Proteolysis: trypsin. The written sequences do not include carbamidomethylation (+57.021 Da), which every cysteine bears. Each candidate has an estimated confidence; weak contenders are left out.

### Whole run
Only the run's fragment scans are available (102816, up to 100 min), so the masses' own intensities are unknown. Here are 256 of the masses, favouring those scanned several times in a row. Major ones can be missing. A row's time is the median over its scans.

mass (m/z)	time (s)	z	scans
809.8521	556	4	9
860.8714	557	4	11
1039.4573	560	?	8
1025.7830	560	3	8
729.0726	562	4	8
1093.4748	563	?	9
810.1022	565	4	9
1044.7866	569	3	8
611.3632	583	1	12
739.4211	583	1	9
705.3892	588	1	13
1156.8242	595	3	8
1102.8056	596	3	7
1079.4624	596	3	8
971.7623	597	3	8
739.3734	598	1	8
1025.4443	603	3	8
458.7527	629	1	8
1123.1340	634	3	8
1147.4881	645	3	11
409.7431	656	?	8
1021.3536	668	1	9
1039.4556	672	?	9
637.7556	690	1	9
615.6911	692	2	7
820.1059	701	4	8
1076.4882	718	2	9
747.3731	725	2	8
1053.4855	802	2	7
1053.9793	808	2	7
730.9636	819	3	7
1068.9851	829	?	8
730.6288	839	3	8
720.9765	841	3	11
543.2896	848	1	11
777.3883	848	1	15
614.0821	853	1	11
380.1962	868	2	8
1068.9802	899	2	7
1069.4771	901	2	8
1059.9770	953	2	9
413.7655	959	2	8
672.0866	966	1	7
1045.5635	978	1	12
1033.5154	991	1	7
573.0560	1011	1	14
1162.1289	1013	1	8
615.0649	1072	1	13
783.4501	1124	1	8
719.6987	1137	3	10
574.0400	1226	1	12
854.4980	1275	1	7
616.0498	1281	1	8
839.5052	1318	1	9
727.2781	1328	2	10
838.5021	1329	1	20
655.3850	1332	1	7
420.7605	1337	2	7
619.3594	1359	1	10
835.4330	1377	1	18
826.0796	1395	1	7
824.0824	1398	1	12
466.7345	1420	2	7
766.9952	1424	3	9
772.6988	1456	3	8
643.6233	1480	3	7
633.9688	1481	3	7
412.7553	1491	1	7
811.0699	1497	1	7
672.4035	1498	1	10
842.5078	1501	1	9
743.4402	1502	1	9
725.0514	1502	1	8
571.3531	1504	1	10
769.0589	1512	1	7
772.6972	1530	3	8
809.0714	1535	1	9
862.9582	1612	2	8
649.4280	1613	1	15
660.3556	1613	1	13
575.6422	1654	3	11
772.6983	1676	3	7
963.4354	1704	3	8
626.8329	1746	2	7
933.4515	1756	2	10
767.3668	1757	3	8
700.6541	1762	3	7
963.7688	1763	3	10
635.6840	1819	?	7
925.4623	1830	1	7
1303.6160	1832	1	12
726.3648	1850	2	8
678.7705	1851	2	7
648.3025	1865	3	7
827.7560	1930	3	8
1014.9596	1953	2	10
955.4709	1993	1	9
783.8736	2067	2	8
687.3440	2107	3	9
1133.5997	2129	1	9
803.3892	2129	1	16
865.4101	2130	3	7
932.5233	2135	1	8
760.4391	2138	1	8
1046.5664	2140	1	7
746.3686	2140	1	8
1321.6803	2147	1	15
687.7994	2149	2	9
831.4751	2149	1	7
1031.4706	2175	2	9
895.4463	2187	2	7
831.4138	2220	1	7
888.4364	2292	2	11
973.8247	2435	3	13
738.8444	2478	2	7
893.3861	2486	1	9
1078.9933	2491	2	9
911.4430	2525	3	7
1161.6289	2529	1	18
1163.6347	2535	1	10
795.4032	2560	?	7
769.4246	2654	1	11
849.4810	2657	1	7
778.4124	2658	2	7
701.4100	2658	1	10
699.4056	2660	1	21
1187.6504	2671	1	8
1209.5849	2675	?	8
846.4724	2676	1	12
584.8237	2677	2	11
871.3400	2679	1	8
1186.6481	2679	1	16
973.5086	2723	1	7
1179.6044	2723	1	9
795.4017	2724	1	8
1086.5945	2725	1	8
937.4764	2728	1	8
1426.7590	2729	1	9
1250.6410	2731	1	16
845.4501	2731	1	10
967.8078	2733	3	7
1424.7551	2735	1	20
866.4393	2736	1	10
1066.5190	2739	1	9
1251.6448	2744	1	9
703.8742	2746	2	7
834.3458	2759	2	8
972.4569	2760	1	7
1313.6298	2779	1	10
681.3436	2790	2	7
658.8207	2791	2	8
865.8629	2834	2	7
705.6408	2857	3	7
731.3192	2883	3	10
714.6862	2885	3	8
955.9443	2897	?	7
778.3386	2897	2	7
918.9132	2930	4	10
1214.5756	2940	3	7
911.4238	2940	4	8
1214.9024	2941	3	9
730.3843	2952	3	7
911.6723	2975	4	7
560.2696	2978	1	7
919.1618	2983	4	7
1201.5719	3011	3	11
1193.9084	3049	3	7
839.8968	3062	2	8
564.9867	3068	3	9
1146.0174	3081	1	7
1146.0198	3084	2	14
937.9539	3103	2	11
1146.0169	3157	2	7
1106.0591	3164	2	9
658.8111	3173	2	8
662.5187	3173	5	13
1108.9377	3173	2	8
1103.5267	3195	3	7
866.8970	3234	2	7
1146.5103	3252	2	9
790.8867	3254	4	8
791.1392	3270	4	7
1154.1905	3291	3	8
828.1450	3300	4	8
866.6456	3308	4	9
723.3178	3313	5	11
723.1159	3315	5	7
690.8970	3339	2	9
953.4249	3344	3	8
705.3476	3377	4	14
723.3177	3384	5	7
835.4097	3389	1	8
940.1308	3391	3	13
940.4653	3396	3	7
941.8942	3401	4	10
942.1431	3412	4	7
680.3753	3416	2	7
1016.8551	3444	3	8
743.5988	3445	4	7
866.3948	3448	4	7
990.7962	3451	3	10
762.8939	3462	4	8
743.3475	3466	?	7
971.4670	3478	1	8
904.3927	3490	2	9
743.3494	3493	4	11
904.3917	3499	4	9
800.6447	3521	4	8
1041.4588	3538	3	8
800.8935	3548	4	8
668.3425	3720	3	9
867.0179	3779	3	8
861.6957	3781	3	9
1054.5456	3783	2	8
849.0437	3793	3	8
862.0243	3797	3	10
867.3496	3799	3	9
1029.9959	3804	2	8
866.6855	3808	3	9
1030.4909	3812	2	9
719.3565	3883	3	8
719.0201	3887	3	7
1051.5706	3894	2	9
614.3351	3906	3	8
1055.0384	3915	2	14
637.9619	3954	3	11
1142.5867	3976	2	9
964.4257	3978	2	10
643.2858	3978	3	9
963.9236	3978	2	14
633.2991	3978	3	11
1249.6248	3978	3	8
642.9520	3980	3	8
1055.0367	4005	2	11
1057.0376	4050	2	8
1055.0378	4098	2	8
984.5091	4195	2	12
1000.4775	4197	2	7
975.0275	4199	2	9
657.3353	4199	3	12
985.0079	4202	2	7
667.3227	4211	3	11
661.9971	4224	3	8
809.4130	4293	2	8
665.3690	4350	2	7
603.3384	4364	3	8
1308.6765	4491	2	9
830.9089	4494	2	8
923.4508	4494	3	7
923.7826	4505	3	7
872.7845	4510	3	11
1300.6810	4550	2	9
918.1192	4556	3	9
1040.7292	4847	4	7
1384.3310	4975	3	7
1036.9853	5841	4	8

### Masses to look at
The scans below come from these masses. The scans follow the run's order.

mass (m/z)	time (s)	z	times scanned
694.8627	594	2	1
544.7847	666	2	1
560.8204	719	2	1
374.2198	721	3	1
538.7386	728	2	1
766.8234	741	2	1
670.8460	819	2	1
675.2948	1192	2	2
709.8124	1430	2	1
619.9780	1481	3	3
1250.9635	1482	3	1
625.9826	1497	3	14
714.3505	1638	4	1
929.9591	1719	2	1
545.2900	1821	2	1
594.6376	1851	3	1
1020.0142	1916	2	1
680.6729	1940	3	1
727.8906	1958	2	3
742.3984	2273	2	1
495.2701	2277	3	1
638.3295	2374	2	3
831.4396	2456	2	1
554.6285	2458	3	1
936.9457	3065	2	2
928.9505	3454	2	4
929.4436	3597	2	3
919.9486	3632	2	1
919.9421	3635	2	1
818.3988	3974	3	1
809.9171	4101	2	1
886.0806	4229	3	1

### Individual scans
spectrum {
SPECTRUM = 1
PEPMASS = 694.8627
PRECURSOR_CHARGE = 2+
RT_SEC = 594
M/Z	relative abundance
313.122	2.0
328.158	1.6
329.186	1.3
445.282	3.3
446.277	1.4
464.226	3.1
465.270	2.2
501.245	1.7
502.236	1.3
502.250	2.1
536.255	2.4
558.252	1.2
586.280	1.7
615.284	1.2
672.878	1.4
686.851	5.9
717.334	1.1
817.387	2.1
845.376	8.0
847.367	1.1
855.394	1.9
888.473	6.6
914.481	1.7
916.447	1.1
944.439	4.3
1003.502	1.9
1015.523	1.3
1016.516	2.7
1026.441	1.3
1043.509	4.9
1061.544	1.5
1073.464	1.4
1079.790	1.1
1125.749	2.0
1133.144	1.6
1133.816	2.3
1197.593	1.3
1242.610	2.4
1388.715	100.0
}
Matched peaks:
* 445.282 = y4
* 888.473 = y9
* 1003.502 = y10 +D
* 502.250 = y10++
* 501.245 = b4
* 558.252 = b5 +G
* 615.284 = b6 +G
* 845.376 = b8 +TE
* 944.439 = b9 +V
* 1043.509 = b10 +V
* 586.280 = b11++ +Q
* 1242.610 = b12 +A
* 329.186 = y3-NH3
* 916.447 = a9
* 1388.715 = precursor
Candidates, best first: {"RTQDGGTEVVQAK": "firm"}

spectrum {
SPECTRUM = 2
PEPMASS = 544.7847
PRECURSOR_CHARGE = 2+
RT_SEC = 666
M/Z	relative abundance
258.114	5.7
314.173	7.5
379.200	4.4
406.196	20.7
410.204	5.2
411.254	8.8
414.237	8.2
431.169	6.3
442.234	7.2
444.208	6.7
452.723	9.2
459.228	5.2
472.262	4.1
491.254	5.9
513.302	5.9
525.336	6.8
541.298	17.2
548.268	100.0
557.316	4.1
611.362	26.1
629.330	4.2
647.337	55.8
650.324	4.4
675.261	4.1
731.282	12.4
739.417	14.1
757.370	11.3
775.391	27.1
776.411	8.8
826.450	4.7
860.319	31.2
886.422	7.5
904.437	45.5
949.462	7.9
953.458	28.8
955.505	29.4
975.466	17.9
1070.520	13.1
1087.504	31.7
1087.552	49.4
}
Matched peaks:
* 406.196 = y4
* 548.268 = y6 +AA
* 647.337 = y7 +V
* 775.391 = y8 +Q
* 904.437 = y9 +E
* 452.723 = y9++
* 975.466 = y10 +A
* 314.173 = b3 +LAE
* 442.234 = b4 +Q
* 541.298 = b5 +V
* 459.228 = y5-H2O
* 629.330 = y7-H2O
* 757.370 = y8-H2O
* 379.200 = y8-H2O++
* 886.422 = y9-H2O
* 444.208 = y9-NH3++
* 414.237 = a4
* 513.302 = a5
Candidates, best first: {"LAEQVAAGDSK": "firm"}

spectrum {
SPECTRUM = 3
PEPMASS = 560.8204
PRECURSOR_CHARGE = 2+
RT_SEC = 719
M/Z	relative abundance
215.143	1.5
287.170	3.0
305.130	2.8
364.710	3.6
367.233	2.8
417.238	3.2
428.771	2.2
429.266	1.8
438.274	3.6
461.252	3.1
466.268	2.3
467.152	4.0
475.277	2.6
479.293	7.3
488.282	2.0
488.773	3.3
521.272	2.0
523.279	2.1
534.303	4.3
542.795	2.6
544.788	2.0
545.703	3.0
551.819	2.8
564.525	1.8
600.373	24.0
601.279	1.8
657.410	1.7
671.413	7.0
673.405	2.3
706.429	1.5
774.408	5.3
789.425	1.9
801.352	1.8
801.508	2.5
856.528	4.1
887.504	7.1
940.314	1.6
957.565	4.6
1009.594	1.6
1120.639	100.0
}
Matched peaks:
* 600.373 = y6
* 671.413 = y7 +A
* 856.528 = y9 +GK
* 428.771 = y9++
* 957.565 = y10 +T
* 479.293 = y10++
* 521.272 = b5
* 774.408 = b8 +PGV
* 887.504 = b9 +I
* 429.266 = y4-NH3
* 551.819 = precursor-H2O++
* 1120.639 = precursor
* 287.170 = int TGK
* 367.233 = int PGVI
Candidates, best first: {"YTGKAPGVISK": "firm"}

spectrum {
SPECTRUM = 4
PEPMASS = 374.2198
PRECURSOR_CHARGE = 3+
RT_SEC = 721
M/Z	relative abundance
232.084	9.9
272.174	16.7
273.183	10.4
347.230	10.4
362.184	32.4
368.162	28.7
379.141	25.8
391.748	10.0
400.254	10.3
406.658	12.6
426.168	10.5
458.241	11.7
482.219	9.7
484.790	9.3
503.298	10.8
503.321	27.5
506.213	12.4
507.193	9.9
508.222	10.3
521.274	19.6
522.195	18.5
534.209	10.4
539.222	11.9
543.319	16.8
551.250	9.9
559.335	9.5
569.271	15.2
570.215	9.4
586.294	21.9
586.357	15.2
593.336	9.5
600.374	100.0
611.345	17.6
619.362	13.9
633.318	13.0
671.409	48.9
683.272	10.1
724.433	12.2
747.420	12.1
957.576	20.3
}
Same neutral mass as scan 3, in a different charge state and at about the same time. Recurring here: that scan's b5, y6, y7 and y10.
Matched peaks:
* 347.230 = y3 +ISK
* 503.321 = y5 +GV
* 600.374 = y6 +P
* 671.409 = y7 +A
* 400.254 = y8++ +K
* 957.576 = y10 +TG
* 521.274 = b5
* 391.748 = y8-NH3++
Candidates, best first: {"YTGKAPGVISK": "firm"}

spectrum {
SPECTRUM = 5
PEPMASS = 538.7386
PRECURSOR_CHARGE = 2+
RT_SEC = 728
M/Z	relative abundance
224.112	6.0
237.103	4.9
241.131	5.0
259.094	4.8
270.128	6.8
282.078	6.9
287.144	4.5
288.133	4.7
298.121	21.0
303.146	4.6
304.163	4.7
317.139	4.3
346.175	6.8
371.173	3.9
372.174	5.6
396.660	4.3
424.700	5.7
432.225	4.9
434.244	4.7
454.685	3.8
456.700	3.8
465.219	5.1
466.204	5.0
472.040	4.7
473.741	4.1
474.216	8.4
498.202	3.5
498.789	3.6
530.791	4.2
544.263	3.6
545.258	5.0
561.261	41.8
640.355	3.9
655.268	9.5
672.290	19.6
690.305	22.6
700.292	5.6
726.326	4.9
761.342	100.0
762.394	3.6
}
Matched peaks:
* 304.163 = y2 +ER
* 432.225 = y3 +Q
* 561.261 = y4 +E
* 690.305 = y5 +E
* 761.342 = y6 +A
* 474.216 = y7++ +W
* 672.290 = y5-H2O
* 372.174 = y6-H2O++
* 298.121 = b2-H2O
* 498.202 = b4-H2O
* 288.133 = a2
* 259.094 = int EE
Candidates, best first: {"EWAEEQER": "firm"}

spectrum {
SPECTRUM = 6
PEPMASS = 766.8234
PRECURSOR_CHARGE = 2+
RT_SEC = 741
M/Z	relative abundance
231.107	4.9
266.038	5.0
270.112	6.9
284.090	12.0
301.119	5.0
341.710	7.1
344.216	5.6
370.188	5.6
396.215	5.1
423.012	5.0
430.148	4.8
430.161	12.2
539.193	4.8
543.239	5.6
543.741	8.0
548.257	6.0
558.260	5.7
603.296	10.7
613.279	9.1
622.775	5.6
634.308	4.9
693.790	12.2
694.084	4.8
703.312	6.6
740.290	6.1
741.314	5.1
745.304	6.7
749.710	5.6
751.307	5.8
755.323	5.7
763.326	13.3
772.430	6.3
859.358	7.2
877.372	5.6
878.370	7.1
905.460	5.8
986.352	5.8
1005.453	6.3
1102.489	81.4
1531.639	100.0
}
Matched peaks:
* 603.296 = y5
* 763.326 = y6 +C
* 877.372 = y7 +N
* 1102.489 = y9 +PQ
* 301.119 = b3 +ENG
* 430.161 = b4 +Q(deam)
* 986.352 = b9
* 543.239 = y9-NH3++
* 284.090 = b3-NH3
* 751.307 = b7-H2O
* 1531.639 = precursor
* 543.741 = y9-NH3++ isotope
* 878.370 = y7 isotope
Candidates, best first: {"ENGQ(deam)PQNCGGQWR as its M+1 isotope": "fair"}

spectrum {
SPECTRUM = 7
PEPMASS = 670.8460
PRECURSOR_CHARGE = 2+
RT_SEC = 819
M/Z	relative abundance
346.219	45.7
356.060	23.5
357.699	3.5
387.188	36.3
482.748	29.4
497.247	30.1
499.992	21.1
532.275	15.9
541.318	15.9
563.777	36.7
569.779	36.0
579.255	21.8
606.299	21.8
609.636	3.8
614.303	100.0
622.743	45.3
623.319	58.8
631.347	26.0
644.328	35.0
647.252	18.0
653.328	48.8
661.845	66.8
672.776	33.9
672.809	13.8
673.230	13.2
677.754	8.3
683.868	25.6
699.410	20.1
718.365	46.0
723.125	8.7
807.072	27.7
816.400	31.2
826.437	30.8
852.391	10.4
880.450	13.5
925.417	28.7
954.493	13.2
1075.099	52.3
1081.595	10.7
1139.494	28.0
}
Matched peaks:
* 532.275 = y6
* 631.347 = y7 +V
* 718.365 = y8 +S
* 954.493 = y10 +HV
* 563.777 = y12++ +GD
* 614.303 = y13++ +T
* 387.188 = b4
* 623.319 = b6 +HV
* 880.450 = b9 +SVA
* 661.845 = precursor-H2O++
Candidates, best first: {"LTGDHVSVADAAGK": "firm"}

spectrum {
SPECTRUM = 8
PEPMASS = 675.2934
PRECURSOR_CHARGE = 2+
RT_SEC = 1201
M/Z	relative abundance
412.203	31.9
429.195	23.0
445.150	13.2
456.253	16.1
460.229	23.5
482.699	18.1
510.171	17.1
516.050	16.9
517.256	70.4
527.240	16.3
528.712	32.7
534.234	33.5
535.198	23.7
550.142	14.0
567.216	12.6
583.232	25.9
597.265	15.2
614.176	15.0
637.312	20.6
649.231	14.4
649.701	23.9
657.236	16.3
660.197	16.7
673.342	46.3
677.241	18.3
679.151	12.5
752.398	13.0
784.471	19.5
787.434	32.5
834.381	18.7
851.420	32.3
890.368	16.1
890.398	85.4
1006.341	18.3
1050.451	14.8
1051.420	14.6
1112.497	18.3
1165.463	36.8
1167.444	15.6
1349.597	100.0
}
Matched peaks:
* 460.229 = y4
* 517.256 = y5 +G
* 673.342 = y7 +GV
* 890.398 = y9 +GC
* 1165.463 = y11 +DC
* 583.232 = y11++
* 677.241 = b6
Candidates, best first: {"ALDCGCGVGGPMR": "good"}

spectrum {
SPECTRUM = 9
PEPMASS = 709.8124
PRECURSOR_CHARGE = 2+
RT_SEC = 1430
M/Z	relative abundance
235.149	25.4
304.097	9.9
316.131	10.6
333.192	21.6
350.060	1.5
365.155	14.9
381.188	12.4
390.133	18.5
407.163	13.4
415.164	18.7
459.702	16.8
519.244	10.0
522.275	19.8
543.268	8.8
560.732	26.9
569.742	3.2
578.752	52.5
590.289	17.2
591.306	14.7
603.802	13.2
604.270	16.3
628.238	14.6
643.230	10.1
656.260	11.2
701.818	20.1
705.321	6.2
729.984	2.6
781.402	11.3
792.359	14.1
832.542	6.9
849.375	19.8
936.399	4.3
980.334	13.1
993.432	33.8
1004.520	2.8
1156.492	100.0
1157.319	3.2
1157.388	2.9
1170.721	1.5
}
Matched peaks:
* 333.192 = y2 +WK
* 590.289 = y5 +AGE
* 705.321 = y6 +D
* 792.359 = y7 +S
* 849.375 = y8 +G
* 936.399 = y9 +S
* 993.432 = y10 +G
* 1156.492 = y11 +Y
* 578.752 = y11++
* 459.702 = y9-H2O++
* 569.742 = y11-H2O++
* 316.131 = int EW
Candidates, best first: {"YVYGSGSDAGEWK": "firm"}

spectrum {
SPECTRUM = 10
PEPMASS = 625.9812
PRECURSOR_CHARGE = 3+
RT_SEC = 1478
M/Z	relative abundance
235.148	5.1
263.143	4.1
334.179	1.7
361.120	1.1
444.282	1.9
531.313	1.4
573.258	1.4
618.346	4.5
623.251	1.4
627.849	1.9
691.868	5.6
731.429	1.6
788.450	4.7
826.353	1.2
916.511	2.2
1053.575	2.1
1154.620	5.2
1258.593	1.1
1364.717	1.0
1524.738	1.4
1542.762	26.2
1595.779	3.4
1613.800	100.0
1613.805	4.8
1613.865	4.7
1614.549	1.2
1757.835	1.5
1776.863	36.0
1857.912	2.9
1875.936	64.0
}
Matched peaks:
* 444.282 = y4
* 531.313 = y5 +S
* 618.346 = y6 +S
* 731.429 = y7 +L
* 788.450 = y8 +G
* 916.511 = y9 +Q
* 1053.575 = y10 +H
* 1154.620 = y11 +T
* 691.868 = y13++ +EV
* 1542.762 = y14 +C
* 1613.800 = y15 +A
* 1776.863 = y16 +Y
* 263.143 = b2 +VY
* 334.179 = b3 +A
* 623.251 = b5 +CE
* 573.258 = b10++
* 1258.593 = b11 +L
* 1364.717 = y13-H2O
* 1524.738 = y14-H2O
* 1595.779 = y15-H2O
* 235.148 = a2
* 1875.936 = precursor
* 361.120 = int ACE
Candidates, best first: {"VYACEVTHQGLSSPVTK": "firm"}

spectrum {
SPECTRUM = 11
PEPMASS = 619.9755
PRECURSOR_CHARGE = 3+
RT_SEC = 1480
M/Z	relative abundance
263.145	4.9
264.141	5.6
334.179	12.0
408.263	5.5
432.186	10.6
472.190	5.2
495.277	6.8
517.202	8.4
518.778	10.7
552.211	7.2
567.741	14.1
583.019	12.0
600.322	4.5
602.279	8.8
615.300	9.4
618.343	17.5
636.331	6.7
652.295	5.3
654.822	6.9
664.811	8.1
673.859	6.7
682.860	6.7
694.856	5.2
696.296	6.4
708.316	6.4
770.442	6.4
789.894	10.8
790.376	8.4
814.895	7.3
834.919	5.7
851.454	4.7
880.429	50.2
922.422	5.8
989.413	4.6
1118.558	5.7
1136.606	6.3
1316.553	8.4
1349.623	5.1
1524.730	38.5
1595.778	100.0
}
Matched peaks: -
Candidates, best first: unassigned

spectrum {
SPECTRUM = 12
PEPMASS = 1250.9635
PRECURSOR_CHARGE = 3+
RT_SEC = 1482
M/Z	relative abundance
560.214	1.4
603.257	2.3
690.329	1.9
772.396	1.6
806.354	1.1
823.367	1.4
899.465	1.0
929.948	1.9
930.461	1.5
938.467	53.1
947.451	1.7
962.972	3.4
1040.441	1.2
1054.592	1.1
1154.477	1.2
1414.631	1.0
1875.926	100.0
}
Matched peaks:
* 772.396 = y15++
* 823.367 = b8
* 1875.926 = precursor++
Candidates, best first: {"IM(ox)DGVSGFDTRLPAVFNFHSARNNVTGNVVAGSER": "speculative"}

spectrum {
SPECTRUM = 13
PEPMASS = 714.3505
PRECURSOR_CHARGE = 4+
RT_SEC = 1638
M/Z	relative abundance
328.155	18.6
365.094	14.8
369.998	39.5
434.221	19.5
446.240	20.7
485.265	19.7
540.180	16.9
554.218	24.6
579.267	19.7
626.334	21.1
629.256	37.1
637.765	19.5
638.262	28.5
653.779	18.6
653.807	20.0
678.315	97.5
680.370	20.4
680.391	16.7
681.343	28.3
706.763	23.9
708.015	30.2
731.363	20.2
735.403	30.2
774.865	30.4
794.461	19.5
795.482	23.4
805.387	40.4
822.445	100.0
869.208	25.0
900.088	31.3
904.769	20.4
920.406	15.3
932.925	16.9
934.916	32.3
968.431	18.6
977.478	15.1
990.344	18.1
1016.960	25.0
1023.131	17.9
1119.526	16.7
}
Matched peaks:
* 434.221 = y3 +MQR
* 805.387 = y6 +EEL
* 920.406 = y7 +D
* 1119.526 = y9 +KA
* 731.363 = y13++
* 774.865 = y14++ +S
* 932.925 = y17++ +DSN
* 968.431 = y18++ +A
* 1016.960 = y19++ +P
* 678.315 = y19+++
* 904.769 = y26+++
* 626.334 = b7
* 822.445 = b9 +PV
* 794.461 = a9
Candidates, best first: {"AAGAQRAPVPADSNSGVGEKADEELMQR": "good"}

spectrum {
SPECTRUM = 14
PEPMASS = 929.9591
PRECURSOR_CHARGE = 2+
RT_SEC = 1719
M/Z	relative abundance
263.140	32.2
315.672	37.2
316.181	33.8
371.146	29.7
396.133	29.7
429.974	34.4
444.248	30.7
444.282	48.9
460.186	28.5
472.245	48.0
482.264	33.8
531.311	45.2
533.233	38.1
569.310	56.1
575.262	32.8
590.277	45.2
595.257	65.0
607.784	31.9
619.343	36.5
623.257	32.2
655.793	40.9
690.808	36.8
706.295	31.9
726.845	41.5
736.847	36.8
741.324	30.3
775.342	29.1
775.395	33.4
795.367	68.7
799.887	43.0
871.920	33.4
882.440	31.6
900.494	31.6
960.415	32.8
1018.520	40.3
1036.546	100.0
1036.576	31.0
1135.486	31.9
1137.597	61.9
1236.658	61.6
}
Matched peaks:
* 444.282 = y4
* 531.311 = y5 +S
* 1036.546 = y10
* 1137.597 = y11 +T
* 1236.658 = y12 +V
* 263.140 = b2 +VY
* 623.257 = b5 +ACE
* 960.415 = b8 +VTH
* 882.440 = y9-NH3
* 1018.520 = y10-H2O
* 871.920 = y16-NH3++
* 655.793 = b12-H2O++
* 595.257 = a5
* 460.186 = int ACEV
Candidates, best first: {"VYACEVTHQ(-nh3)GLSSPVTK": "speculative"}

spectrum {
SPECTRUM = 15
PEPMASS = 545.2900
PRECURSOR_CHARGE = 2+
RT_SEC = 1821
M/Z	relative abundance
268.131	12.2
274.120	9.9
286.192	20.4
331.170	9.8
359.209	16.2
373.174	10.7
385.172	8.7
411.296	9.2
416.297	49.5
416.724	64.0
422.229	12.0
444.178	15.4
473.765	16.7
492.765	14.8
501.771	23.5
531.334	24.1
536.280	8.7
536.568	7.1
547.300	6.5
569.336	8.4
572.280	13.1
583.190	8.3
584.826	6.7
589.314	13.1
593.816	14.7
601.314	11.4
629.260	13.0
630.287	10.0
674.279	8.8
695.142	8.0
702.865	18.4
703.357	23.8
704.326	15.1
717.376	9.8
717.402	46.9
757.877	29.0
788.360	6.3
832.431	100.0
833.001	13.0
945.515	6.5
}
Matched peaks:
* 416.297 = y3 +LRK
* 531.334 = y4 +D
* 717.402 = y5 +W
* 359.209 = y5++
* 832.431 = y6 +D
* 416.724 = y6++
* 945.515 = y7 +I
* 501.771 = y8++ +G
* 373.174 = b4
* 674.279 = b6 +WD
* 286.192 = y2-NH3
* 492.765 = y8-H2O++
* 536.280 = precursor-H2O++
Candidates, best first: {"SGIDWDLRK": "firm"}

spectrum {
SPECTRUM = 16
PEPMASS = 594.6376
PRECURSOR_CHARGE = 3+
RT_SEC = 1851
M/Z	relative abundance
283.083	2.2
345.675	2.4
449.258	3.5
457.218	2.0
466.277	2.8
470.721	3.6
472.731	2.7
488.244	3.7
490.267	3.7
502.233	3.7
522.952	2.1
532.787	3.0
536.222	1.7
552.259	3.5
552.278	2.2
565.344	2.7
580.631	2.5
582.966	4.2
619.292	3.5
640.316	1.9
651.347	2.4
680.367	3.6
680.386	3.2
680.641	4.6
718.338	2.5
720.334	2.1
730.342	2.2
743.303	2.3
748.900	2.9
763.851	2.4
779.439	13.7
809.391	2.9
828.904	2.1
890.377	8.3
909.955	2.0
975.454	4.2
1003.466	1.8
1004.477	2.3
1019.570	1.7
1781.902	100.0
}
Matched peaks:
* 466.277 = y3 +YRK
* 565.344 = y4 +V
* 680.367 = y5 +D
* 779.439 = y6 +V
* 532.787 = y9++ +N(deam)GL
* 718.338 = b7
* 890.377 = b9 +N(deam)G
* 1003.466 = b10 +L
* 502.233 = b10++
* 449.258 = y3-NH3
* 809.391 = b15-H2O++
* 1781.902 = precursor
* 457.218 = int GDRQ
Candidates, best first: {"GGGDRQFN(deam)GLVDVYRK": "good"}

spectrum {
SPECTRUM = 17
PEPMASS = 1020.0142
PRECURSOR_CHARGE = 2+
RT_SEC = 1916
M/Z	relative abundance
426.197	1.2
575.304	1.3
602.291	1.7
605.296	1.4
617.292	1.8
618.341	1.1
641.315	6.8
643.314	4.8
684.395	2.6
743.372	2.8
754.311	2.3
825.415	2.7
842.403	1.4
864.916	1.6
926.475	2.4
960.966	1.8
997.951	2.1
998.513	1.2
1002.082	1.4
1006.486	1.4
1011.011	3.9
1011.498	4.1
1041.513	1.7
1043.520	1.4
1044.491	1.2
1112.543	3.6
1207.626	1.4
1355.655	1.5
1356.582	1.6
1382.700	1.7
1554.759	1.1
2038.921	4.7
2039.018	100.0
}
Matched peaks:
* 641.315 = y5
* 926.475 = y8 +TAI
* 1041.513 = y9 +D
* 1112.543 = y10 +A
* 1355.655 = y12 +NE
* 1554.759 = y14 +AK
* 842.403 = y15++ +E
* 684.395 = b6
* 998.513 = b9 +NEA
* 643.314 = b12++ +DTA
* 1011.011 = precursor-H2O++
* 1011.498 = precursor-NH3++
* 2039.018 = precursor
Candidates, best first: {"ELIEAKNEADTAIYTTEK": "good"}

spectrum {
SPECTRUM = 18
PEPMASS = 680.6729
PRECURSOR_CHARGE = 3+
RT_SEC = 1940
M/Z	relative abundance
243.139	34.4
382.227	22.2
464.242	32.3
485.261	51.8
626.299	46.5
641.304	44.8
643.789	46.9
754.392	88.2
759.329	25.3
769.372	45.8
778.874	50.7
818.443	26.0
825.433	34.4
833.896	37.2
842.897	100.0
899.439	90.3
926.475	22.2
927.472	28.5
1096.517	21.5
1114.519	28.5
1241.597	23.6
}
Matched peaks: -
Candidates, best first: no confident match

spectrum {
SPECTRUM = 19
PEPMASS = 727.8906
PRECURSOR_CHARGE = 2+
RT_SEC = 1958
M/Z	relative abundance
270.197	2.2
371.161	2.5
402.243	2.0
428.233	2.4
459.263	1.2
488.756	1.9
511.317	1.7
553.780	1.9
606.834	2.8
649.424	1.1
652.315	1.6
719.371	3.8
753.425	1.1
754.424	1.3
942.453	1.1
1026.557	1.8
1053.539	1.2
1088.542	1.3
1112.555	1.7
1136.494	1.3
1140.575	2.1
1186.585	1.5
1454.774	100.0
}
Matched peaks:
* 459.263 = y5
* 1088.542 = y11
* 270.197 = b2 +RI
* 753.425 = b7
* 1053.539 = b10 +WGG
* 1140.575 = b11 +S
* 719.371 = precursor-NH3++
* 1454.774 = precursor
Candidates, best first: {"RIPSGELWGGSPAK": "good"}

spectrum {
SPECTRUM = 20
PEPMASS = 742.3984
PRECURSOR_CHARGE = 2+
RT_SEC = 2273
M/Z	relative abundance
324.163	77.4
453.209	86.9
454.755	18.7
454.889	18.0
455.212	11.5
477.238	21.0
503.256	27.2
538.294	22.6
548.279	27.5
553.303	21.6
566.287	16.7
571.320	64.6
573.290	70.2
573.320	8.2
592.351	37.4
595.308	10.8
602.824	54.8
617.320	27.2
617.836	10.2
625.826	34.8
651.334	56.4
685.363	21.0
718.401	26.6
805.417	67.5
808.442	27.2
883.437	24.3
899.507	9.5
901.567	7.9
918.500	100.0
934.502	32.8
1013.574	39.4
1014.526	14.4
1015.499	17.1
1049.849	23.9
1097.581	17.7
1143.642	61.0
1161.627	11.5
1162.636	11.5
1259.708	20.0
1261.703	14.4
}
Matched peaks:
* 571.320 = y5
* 718.401 = y6 +F
* 805.417 = y7 +S
* 918.500 = y8 +L
* 1259.708 = y11 +VEL
* 324.163 = b3 +SHV
* 453.209 = b4 +E
* 566.287 = b5 +L
* 625.826 = b11++
* 553.303 = y5-H2O
* 1013.574 = y9-H2O
* 548.279 = b5-H2O
* 538.294 = a5
Candidates, best first: {"SHVELLSFHTVSK": "firm"}

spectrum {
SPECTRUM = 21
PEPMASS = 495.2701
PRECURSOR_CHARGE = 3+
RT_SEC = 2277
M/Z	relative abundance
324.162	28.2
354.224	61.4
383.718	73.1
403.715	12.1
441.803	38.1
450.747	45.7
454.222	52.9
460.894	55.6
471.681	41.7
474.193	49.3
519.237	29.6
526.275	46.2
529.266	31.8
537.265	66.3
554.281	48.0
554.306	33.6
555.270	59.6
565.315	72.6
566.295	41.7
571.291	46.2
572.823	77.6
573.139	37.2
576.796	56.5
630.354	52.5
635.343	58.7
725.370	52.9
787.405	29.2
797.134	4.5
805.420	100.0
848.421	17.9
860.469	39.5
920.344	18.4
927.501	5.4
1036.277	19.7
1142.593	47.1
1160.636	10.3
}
The same neutral mass as scan 20, at another charge and at about the same time. The peaks in common include that scan's b3, b5 and y7.
Matched peaks:
* 805.420 = y7
* 1160.636 = y10 +ELL
* 630.354 = y11++ +V
* 324.162 = b3 +SHV
* 566.295 = b5 +EL
* 787.405 = y7-H2O
* 450.747 = y8-H2O++
Candidates, best first: {"SHVELLSFHTVSK": "good"}

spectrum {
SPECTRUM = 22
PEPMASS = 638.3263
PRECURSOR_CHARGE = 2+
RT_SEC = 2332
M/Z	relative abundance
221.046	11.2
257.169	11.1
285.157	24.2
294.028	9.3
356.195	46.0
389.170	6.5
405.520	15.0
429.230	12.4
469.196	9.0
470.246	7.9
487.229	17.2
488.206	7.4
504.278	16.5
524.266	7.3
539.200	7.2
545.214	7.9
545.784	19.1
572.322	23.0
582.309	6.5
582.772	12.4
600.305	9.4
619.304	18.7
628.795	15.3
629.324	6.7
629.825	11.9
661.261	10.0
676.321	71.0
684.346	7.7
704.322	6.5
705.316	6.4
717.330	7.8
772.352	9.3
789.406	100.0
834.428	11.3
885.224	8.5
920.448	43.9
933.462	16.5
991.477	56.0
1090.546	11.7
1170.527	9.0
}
Matched peaks:
* 504.278 = y4
* 619.304 = y5 +D
* 676.321 = y6 +G
* 789.406 = y7 +L
* 920.448 = y8 +M
* 991.477 = y9 +A
* 1090.546 = y10 +V
* 545.784 = y10++
* 285.157 = b3 +GQV
* 356.195 = b4 +A
* 487.229 = b5 +M
* 772.352 = b8 +LGD
* 582.309 = b6-H2O
* 629.324 = precursor-H2O++
Candidates, best first: {"GQVAMLGDELSR": "firm"}

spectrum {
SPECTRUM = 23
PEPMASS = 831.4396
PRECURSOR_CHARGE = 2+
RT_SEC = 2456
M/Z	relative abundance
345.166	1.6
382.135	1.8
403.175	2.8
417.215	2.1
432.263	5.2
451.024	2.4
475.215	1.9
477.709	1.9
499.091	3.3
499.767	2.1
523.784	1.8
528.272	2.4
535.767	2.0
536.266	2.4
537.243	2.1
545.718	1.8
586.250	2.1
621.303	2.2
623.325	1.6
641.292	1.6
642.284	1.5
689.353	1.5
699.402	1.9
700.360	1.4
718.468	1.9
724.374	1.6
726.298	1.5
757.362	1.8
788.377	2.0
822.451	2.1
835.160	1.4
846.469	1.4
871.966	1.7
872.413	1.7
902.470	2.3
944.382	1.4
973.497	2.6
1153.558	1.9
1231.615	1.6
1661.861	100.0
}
Matched peaks:
* 432.263 = y4
* 689.353 = y7 +AAD
* 902.470 = b7
* 973.497 = b8 +A
* 1661.861 = precursor
Candidates, best first: {"LRDEQFIAAADAVSR": "tentative"}

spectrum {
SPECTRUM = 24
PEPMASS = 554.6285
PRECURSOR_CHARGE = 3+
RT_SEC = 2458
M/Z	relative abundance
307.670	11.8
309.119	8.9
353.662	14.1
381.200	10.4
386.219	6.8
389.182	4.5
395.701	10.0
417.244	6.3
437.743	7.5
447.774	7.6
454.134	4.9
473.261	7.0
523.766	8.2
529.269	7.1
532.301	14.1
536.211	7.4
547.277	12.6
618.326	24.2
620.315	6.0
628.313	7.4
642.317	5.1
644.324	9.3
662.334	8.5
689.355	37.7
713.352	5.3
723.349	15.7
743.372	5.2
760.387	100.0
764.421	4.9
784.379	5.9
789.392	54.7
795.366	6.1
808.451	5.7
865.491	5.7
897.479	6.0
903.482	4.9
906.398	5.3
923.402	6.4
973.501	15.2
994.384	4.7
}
Matched peaks:
* 547.277 = y5
* 618.326 = y6 +A
* 689.355 = y7 +A
* 760.387 = y8 +A
* 642.317 = b5
* 789.392 = b6 +F
* 973.501 = b8 +IA
* 529.269 = y5-H2O
* 743.372 = y8-NH3
Candidates, best first: {"LRDEQFIAAADAVSR": "good"}

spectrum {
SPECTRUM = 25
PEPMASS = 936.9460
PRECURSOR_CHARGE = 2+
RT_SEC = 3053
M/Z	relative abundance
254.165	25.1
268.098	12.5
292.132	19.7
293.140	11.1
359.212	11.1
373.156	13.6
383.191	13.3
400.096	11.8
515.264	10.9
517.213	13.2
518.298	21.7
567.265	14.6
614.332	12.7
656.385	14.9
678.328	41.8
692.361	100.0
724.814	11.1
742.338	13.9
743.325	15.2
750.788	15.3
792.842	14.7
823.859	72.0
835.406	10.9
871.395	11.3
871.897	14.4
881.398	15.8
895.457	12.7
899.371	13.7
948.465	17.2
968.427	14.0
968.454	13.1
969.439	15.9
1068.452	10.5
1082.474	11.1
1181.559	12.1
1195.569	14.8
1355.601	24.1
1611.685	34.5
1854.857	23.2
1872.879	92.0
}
Matched peaks:
* 692.361 = y6
* 968.427 = y8 +EM(ox)
* 1082.474 = y9 +N
* 1195.569 = y10 +L
* 1355.601 = y11 +C
* 742.338 = y12++ +Q
* 823.859 = y13++ +Y
* 518.298 = b4
* 678.328 = b5 +C
* 871.395 = y14-H2O++
* 871.897 = y14-NH3++
* 1872.879 = precursor
* 383.191 = int PDGL
* 969.439 = y8 isotope
Candidates, best first: {"IIYQCLNEM(ox)PDGLYK": "firm"}

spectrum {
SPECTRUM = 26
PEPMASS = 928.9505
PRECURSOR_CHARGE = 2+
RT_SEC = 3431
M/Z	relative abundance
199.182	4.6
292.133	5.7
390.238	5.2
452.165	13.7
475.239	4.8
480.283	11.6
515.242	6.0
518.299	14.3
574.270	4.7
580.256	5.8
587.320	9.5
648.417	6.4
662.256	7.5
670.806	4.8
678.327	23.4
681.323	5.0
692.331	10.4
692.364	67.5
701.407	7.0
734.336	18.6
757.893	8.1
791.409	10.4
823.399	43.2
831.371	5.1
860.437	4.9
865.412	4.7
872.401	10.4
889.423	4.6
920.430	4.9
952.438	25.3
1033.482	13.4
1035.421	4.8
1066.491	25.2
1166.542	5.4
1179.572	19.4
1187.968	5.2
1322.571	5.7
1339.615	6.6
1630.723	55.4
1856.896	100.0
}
Against scan 25, the neutral mass is about 15.99 Da lighter. Shared peaks include that scan's b4, b5 and y6. Shifted by that mass, divided by the ion's charge: that scan's y8 to 952.438, y9 to 1066.491, y10 to 1179.572, y11 to 1339.615, y12++ to 734.336.
Matched peaks:
* 480.283 = y4
* 692.364 = y6 +PD
* 823.399 = y7 +M
* 952.438 = y8 +E
* 1066.491 = y9 +N
* 1179.572 = y10 +L
* 1339.615 = y11 +C
* 734.336 = y12++ +Q
* 1630.723 = y13 +Y
* 872.401 = y14++ +I
* 390.238 = b3 +IIY
* 518.299 = b4 +Q
* 678.327 = b5 +C
* 791.409 = b6 +L
* 1322.571 = y11-NH3
* 199.182 = a2
* 920.430 = precursor-NH3++
* 1856.896 = precursor
Candidates, best first: {"IIYQCLNEMPDGLYK": "firm"}

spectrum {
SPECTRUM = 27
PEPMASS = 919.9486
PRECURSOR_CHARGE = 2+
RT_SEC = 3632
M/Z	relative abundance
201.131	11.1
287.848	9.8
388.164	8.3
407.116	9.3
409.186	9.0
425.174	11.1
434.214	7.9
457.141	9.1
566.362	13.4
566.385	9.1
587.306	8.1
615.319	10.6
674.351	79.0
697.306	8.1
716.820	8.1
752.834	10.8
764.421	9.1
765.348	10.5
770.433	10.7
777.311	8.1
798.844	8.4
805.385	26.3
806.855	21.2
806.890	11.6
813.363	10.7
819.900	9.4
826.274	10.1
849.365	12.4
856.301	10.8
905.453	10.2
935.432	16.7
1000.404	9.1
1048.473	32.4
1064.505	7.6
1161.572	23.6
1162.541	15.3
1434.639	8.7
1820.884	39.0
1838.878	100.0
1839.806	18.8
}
Matched peaks:
* 674.351 = y6
* 805.385 = y7 +M
* 1048.473 = y9 +NE
* 1161.572 = y10 +L
* 806.855 = y13++ +YQC
* 905.453 = b7
* 716.820 = y12-NH3++
* 1838.878 = precursor
* 388.164 = int CLN
Candidates, best first: {"IIYQCLNEMPD(-h2o)GLYK": "speculative"}

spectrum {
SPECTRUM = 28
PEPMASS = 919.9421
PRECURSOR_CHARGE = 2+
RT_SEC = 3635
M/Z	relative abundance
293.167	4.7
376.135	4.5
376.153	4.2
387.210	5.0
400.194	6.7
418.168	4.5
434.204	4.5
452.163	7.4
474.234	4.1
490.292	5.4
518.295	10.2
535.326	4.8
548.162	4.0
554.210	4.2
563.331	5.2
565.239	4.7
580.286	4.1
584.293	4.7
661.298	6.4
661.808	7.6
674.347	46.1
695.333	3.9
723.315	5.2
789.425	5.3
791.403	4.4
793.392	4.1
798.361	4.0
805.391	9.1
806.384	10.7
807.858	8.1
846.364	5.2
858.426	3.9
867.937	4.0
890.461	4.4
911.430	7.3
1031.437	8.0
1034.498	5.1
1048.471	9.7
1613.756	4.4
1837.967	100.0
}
Matched peaks:
* 674.347 = y6
* 805.391 = y7 +M
* 1048.471 = y9 +NE
* 661.298 = y11++ +CL
* 518.295 = b4
* 791.403 = b6 +CL
* 1034.498 = b8 +NE
* 1031.437 = y9-NH3
* 911.430 = precursor-NH3++
* 565.239 = int IYQC
Candidates, best first: {"IIYQCLNEMPD(-h2o)GLYK": "speculative"}

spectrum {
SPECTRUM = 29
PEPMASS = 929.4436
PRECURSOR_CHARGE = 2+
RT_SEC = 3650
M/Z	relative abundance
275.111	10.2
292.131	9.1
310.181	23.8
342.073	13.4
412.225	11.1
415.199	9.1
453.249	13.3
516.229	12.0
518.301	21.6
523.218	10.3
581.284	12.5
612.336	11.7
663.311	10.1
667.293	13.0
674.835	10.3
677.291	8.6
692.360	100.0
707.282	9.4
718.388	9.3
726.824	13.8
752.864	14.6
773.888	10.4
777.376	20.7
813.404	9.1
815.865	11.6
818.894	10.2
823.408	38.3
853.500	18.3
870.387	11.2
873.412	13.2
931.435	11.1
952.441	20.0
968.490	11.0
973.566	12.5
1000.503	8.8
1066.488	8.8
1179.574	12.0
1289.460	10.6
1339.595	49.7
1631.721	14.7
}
Matched peaks:
* 310.181 = y2 +YK
* 692.360 = y6
* 823.408 = y7 +M
* 952.441 = y8 +E
* 1066.488 = y9 +N
* 1179.574 = y10 +L
* 1339.595 = y11 +C
* 815.865 = y13++ +YQ
* 518.301 = b4
* 581.284 = y10-H2O++
* 292.131 = int YQ
Candidates, best first: {"IIYQCLNEMPDGLYK as its M+1 isotope": "fair", "IIYQ(deam)CLNEMPDGLYK": "speculative"}
The extra dalton could be deamidation or an isotope peak.

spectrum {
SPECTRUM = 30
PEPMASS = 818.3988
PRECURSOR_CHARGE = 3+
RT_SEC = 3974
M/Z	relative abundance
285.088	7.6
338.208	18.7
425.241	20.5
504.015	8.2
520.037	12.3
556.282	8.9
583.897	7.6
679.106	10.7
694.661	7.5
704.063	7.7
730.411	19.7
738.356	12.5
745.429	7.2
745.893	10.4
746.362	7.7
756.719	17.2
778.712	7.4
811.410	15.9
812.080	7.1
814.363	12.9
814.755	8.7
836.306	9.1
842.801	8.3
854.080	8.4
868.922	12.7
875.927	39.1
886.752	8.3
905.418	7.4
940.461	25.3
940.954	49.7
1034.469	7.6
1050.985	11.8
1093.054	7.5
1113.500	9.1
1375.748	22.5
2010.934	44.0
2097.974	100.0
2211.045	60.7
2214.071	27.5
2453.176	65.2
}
Matched peaks:
* 730.411 = y6
* 1375.748 = y12
* 745.893 = y13++ +N(deam)
* 811.410 = y14++ +M
* 875.927 = y15++ +E
* 940.461 = y16++ +E
* 2010.934 = y17 +M
* 2097.974 = y18 +S
* 2211.045 = y19 +L
* 338.208 = b3-H2O
* 425.241 = b4-H2O
* 556.282 = b5-H2O
* 814.363 = b7-H2O
* 2453.176 = precursor
Candidates, best first: {"ELLSMEEMN(deam)TKDTSLDQLLNK": "good"}

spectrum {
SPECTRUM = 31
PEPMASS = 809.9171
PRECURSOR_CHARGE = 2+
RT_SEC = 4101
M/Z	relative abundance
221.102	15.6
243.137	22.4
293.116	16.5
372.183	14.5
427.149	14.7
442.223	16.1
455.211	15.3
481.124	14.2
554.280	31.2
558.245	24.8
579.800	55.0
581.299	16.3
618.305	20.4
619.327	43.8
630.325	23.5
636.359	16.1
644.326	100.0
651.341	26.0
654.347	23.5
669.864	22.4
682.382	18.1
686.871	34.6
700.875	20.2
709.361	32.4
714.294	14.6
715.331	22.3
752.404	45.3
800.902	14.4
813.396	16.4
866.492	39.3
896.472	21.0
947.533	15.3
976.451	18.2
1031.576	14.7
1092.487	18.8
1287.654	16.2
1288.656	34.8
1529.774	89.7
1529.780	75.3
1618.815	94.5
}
Matched peaks:
* 554.280 = b5
* 682.382 = b6 +K
* 866.492 = b8 +AI
* 579.800 = b10++ +YE
* 1287.654 = b11 +E
* 644.326 = b11++
* 700.875 = b12++ +L
* 1529.774 = b13 +E
* 581.299 = y10-NH3++
* 800.902 = precursor-H2O++
* 1618.815 = precursor
* 455.211 = int PEDL
* 654.347 = int PEDLKA
Candidates, best first: {"VPEDLKAIYEELEA": "good"}

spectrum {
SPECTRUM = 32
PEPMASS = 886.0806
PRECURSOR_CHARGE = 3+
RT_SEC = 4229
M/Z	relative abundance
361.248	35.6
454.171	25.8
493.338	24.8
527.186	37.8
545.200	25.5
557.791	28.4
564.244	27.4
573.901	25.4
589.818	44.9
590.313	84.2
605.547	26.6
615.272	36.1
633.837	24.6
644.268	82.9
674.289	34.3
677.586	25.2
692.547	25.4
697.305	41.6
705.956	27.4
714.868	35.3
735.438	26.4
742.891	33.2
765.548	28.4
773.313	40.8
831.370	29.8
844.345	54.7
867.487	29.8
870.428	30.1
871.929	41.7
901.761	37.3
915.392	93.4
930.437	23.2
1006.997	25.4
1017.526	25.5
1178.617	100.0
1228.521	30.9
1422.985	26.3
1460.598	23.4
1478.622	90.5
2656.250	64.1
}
Matched peaks:
* 361.248 = y3 +LTK
* 735.438 = y7
* 1178.617 = y11
* 589.818 = y11++
* 714.868 = y13++ +YS
* 1006.997 = y19++
* 545.200 = b5
* 644.268 = b6 +V
* 773.313 = b7 +E
* 844.345 = b8 +A
* 915.392 = b9 +A
* 1228.521 = b12 +GQQ
* 1478.622 = b14 +YS
* 527.186 = b5-H2O
* 1460.598 = b14-H2O
* 2656.250 = precursor
Candidates, best first: {"N(deam)GDAWVEAAGQQYSPSQMGAFVLTK": "good"}

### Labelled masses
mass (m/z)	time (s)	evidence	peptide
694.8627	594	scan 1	RTQDGGTEVVQAK
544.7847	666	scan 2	LAEQVAAGDSK
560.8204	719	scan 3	YTGKAPGVISK
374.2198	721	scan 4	YTGKAPGVISK
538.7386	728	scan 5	EWAEEQER
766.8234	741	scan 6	ENGQ(deam)PQNCGGQWR as its M+1 isotope (uncertain)
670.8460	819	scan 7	LTGDHVSVADAAGK
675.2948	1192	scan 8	ALDCGCGVGGPMR
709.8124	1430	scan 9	YVYGSGSDAGEWK
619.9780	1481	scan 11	no label
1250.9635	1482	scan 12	IM(ox)DGVSGFDTRLPAVFNFHSARNNVTGNVVAGSER (only a guess)
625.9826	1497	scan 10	VYACEVTHQGLSSPVTK
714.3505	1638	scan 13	AAGAQRAPVPADSNSGVGEKADEELMQR
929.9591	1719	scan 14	VYACEVTHQ(-nh3)GLSSPVTK (only a guess)
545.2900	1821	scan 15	SGIDWDLRK
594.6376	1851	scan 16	GGGDRQFN(deam)GLVDVYRK
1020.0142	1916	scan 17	ELIEAKNEADTAIYTTEK
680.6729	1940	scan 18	no label
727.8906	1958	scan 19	RIPSGELWGGSPAK
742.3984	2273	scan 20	SHVELLSFHTVSK
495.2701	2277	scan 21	SHVELLSFHTVSK
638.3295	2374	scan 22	GQVAMLGDELSR
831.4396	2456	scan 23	LRDEQFIAAADAVSR (uncertain)
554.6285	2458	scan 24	LRDEQFIAAADAVSR
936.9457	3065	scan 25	IIYQCLNEM(ox)PDGLYK
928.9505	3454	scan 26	IIYQCLNEMPDGLYK
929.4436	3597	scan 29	IIYQCLNEMPDGLYK as its M+1 isotope (uncertain)
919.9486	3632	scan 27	IIYQCLNEMPD(-h2o)GLYK (only a guess)
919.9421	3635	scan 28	IIYQCLNEMPD(-h2o)GLYK (only a guess)
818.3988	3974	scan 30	ELLSMEEMN(deam)TKDTSLDQLLNK
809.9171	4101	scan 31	VPEDLKAIYEELEA
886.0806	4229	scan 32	N(deam)GDAWVEAAGQQYSPSQMGAFVLTK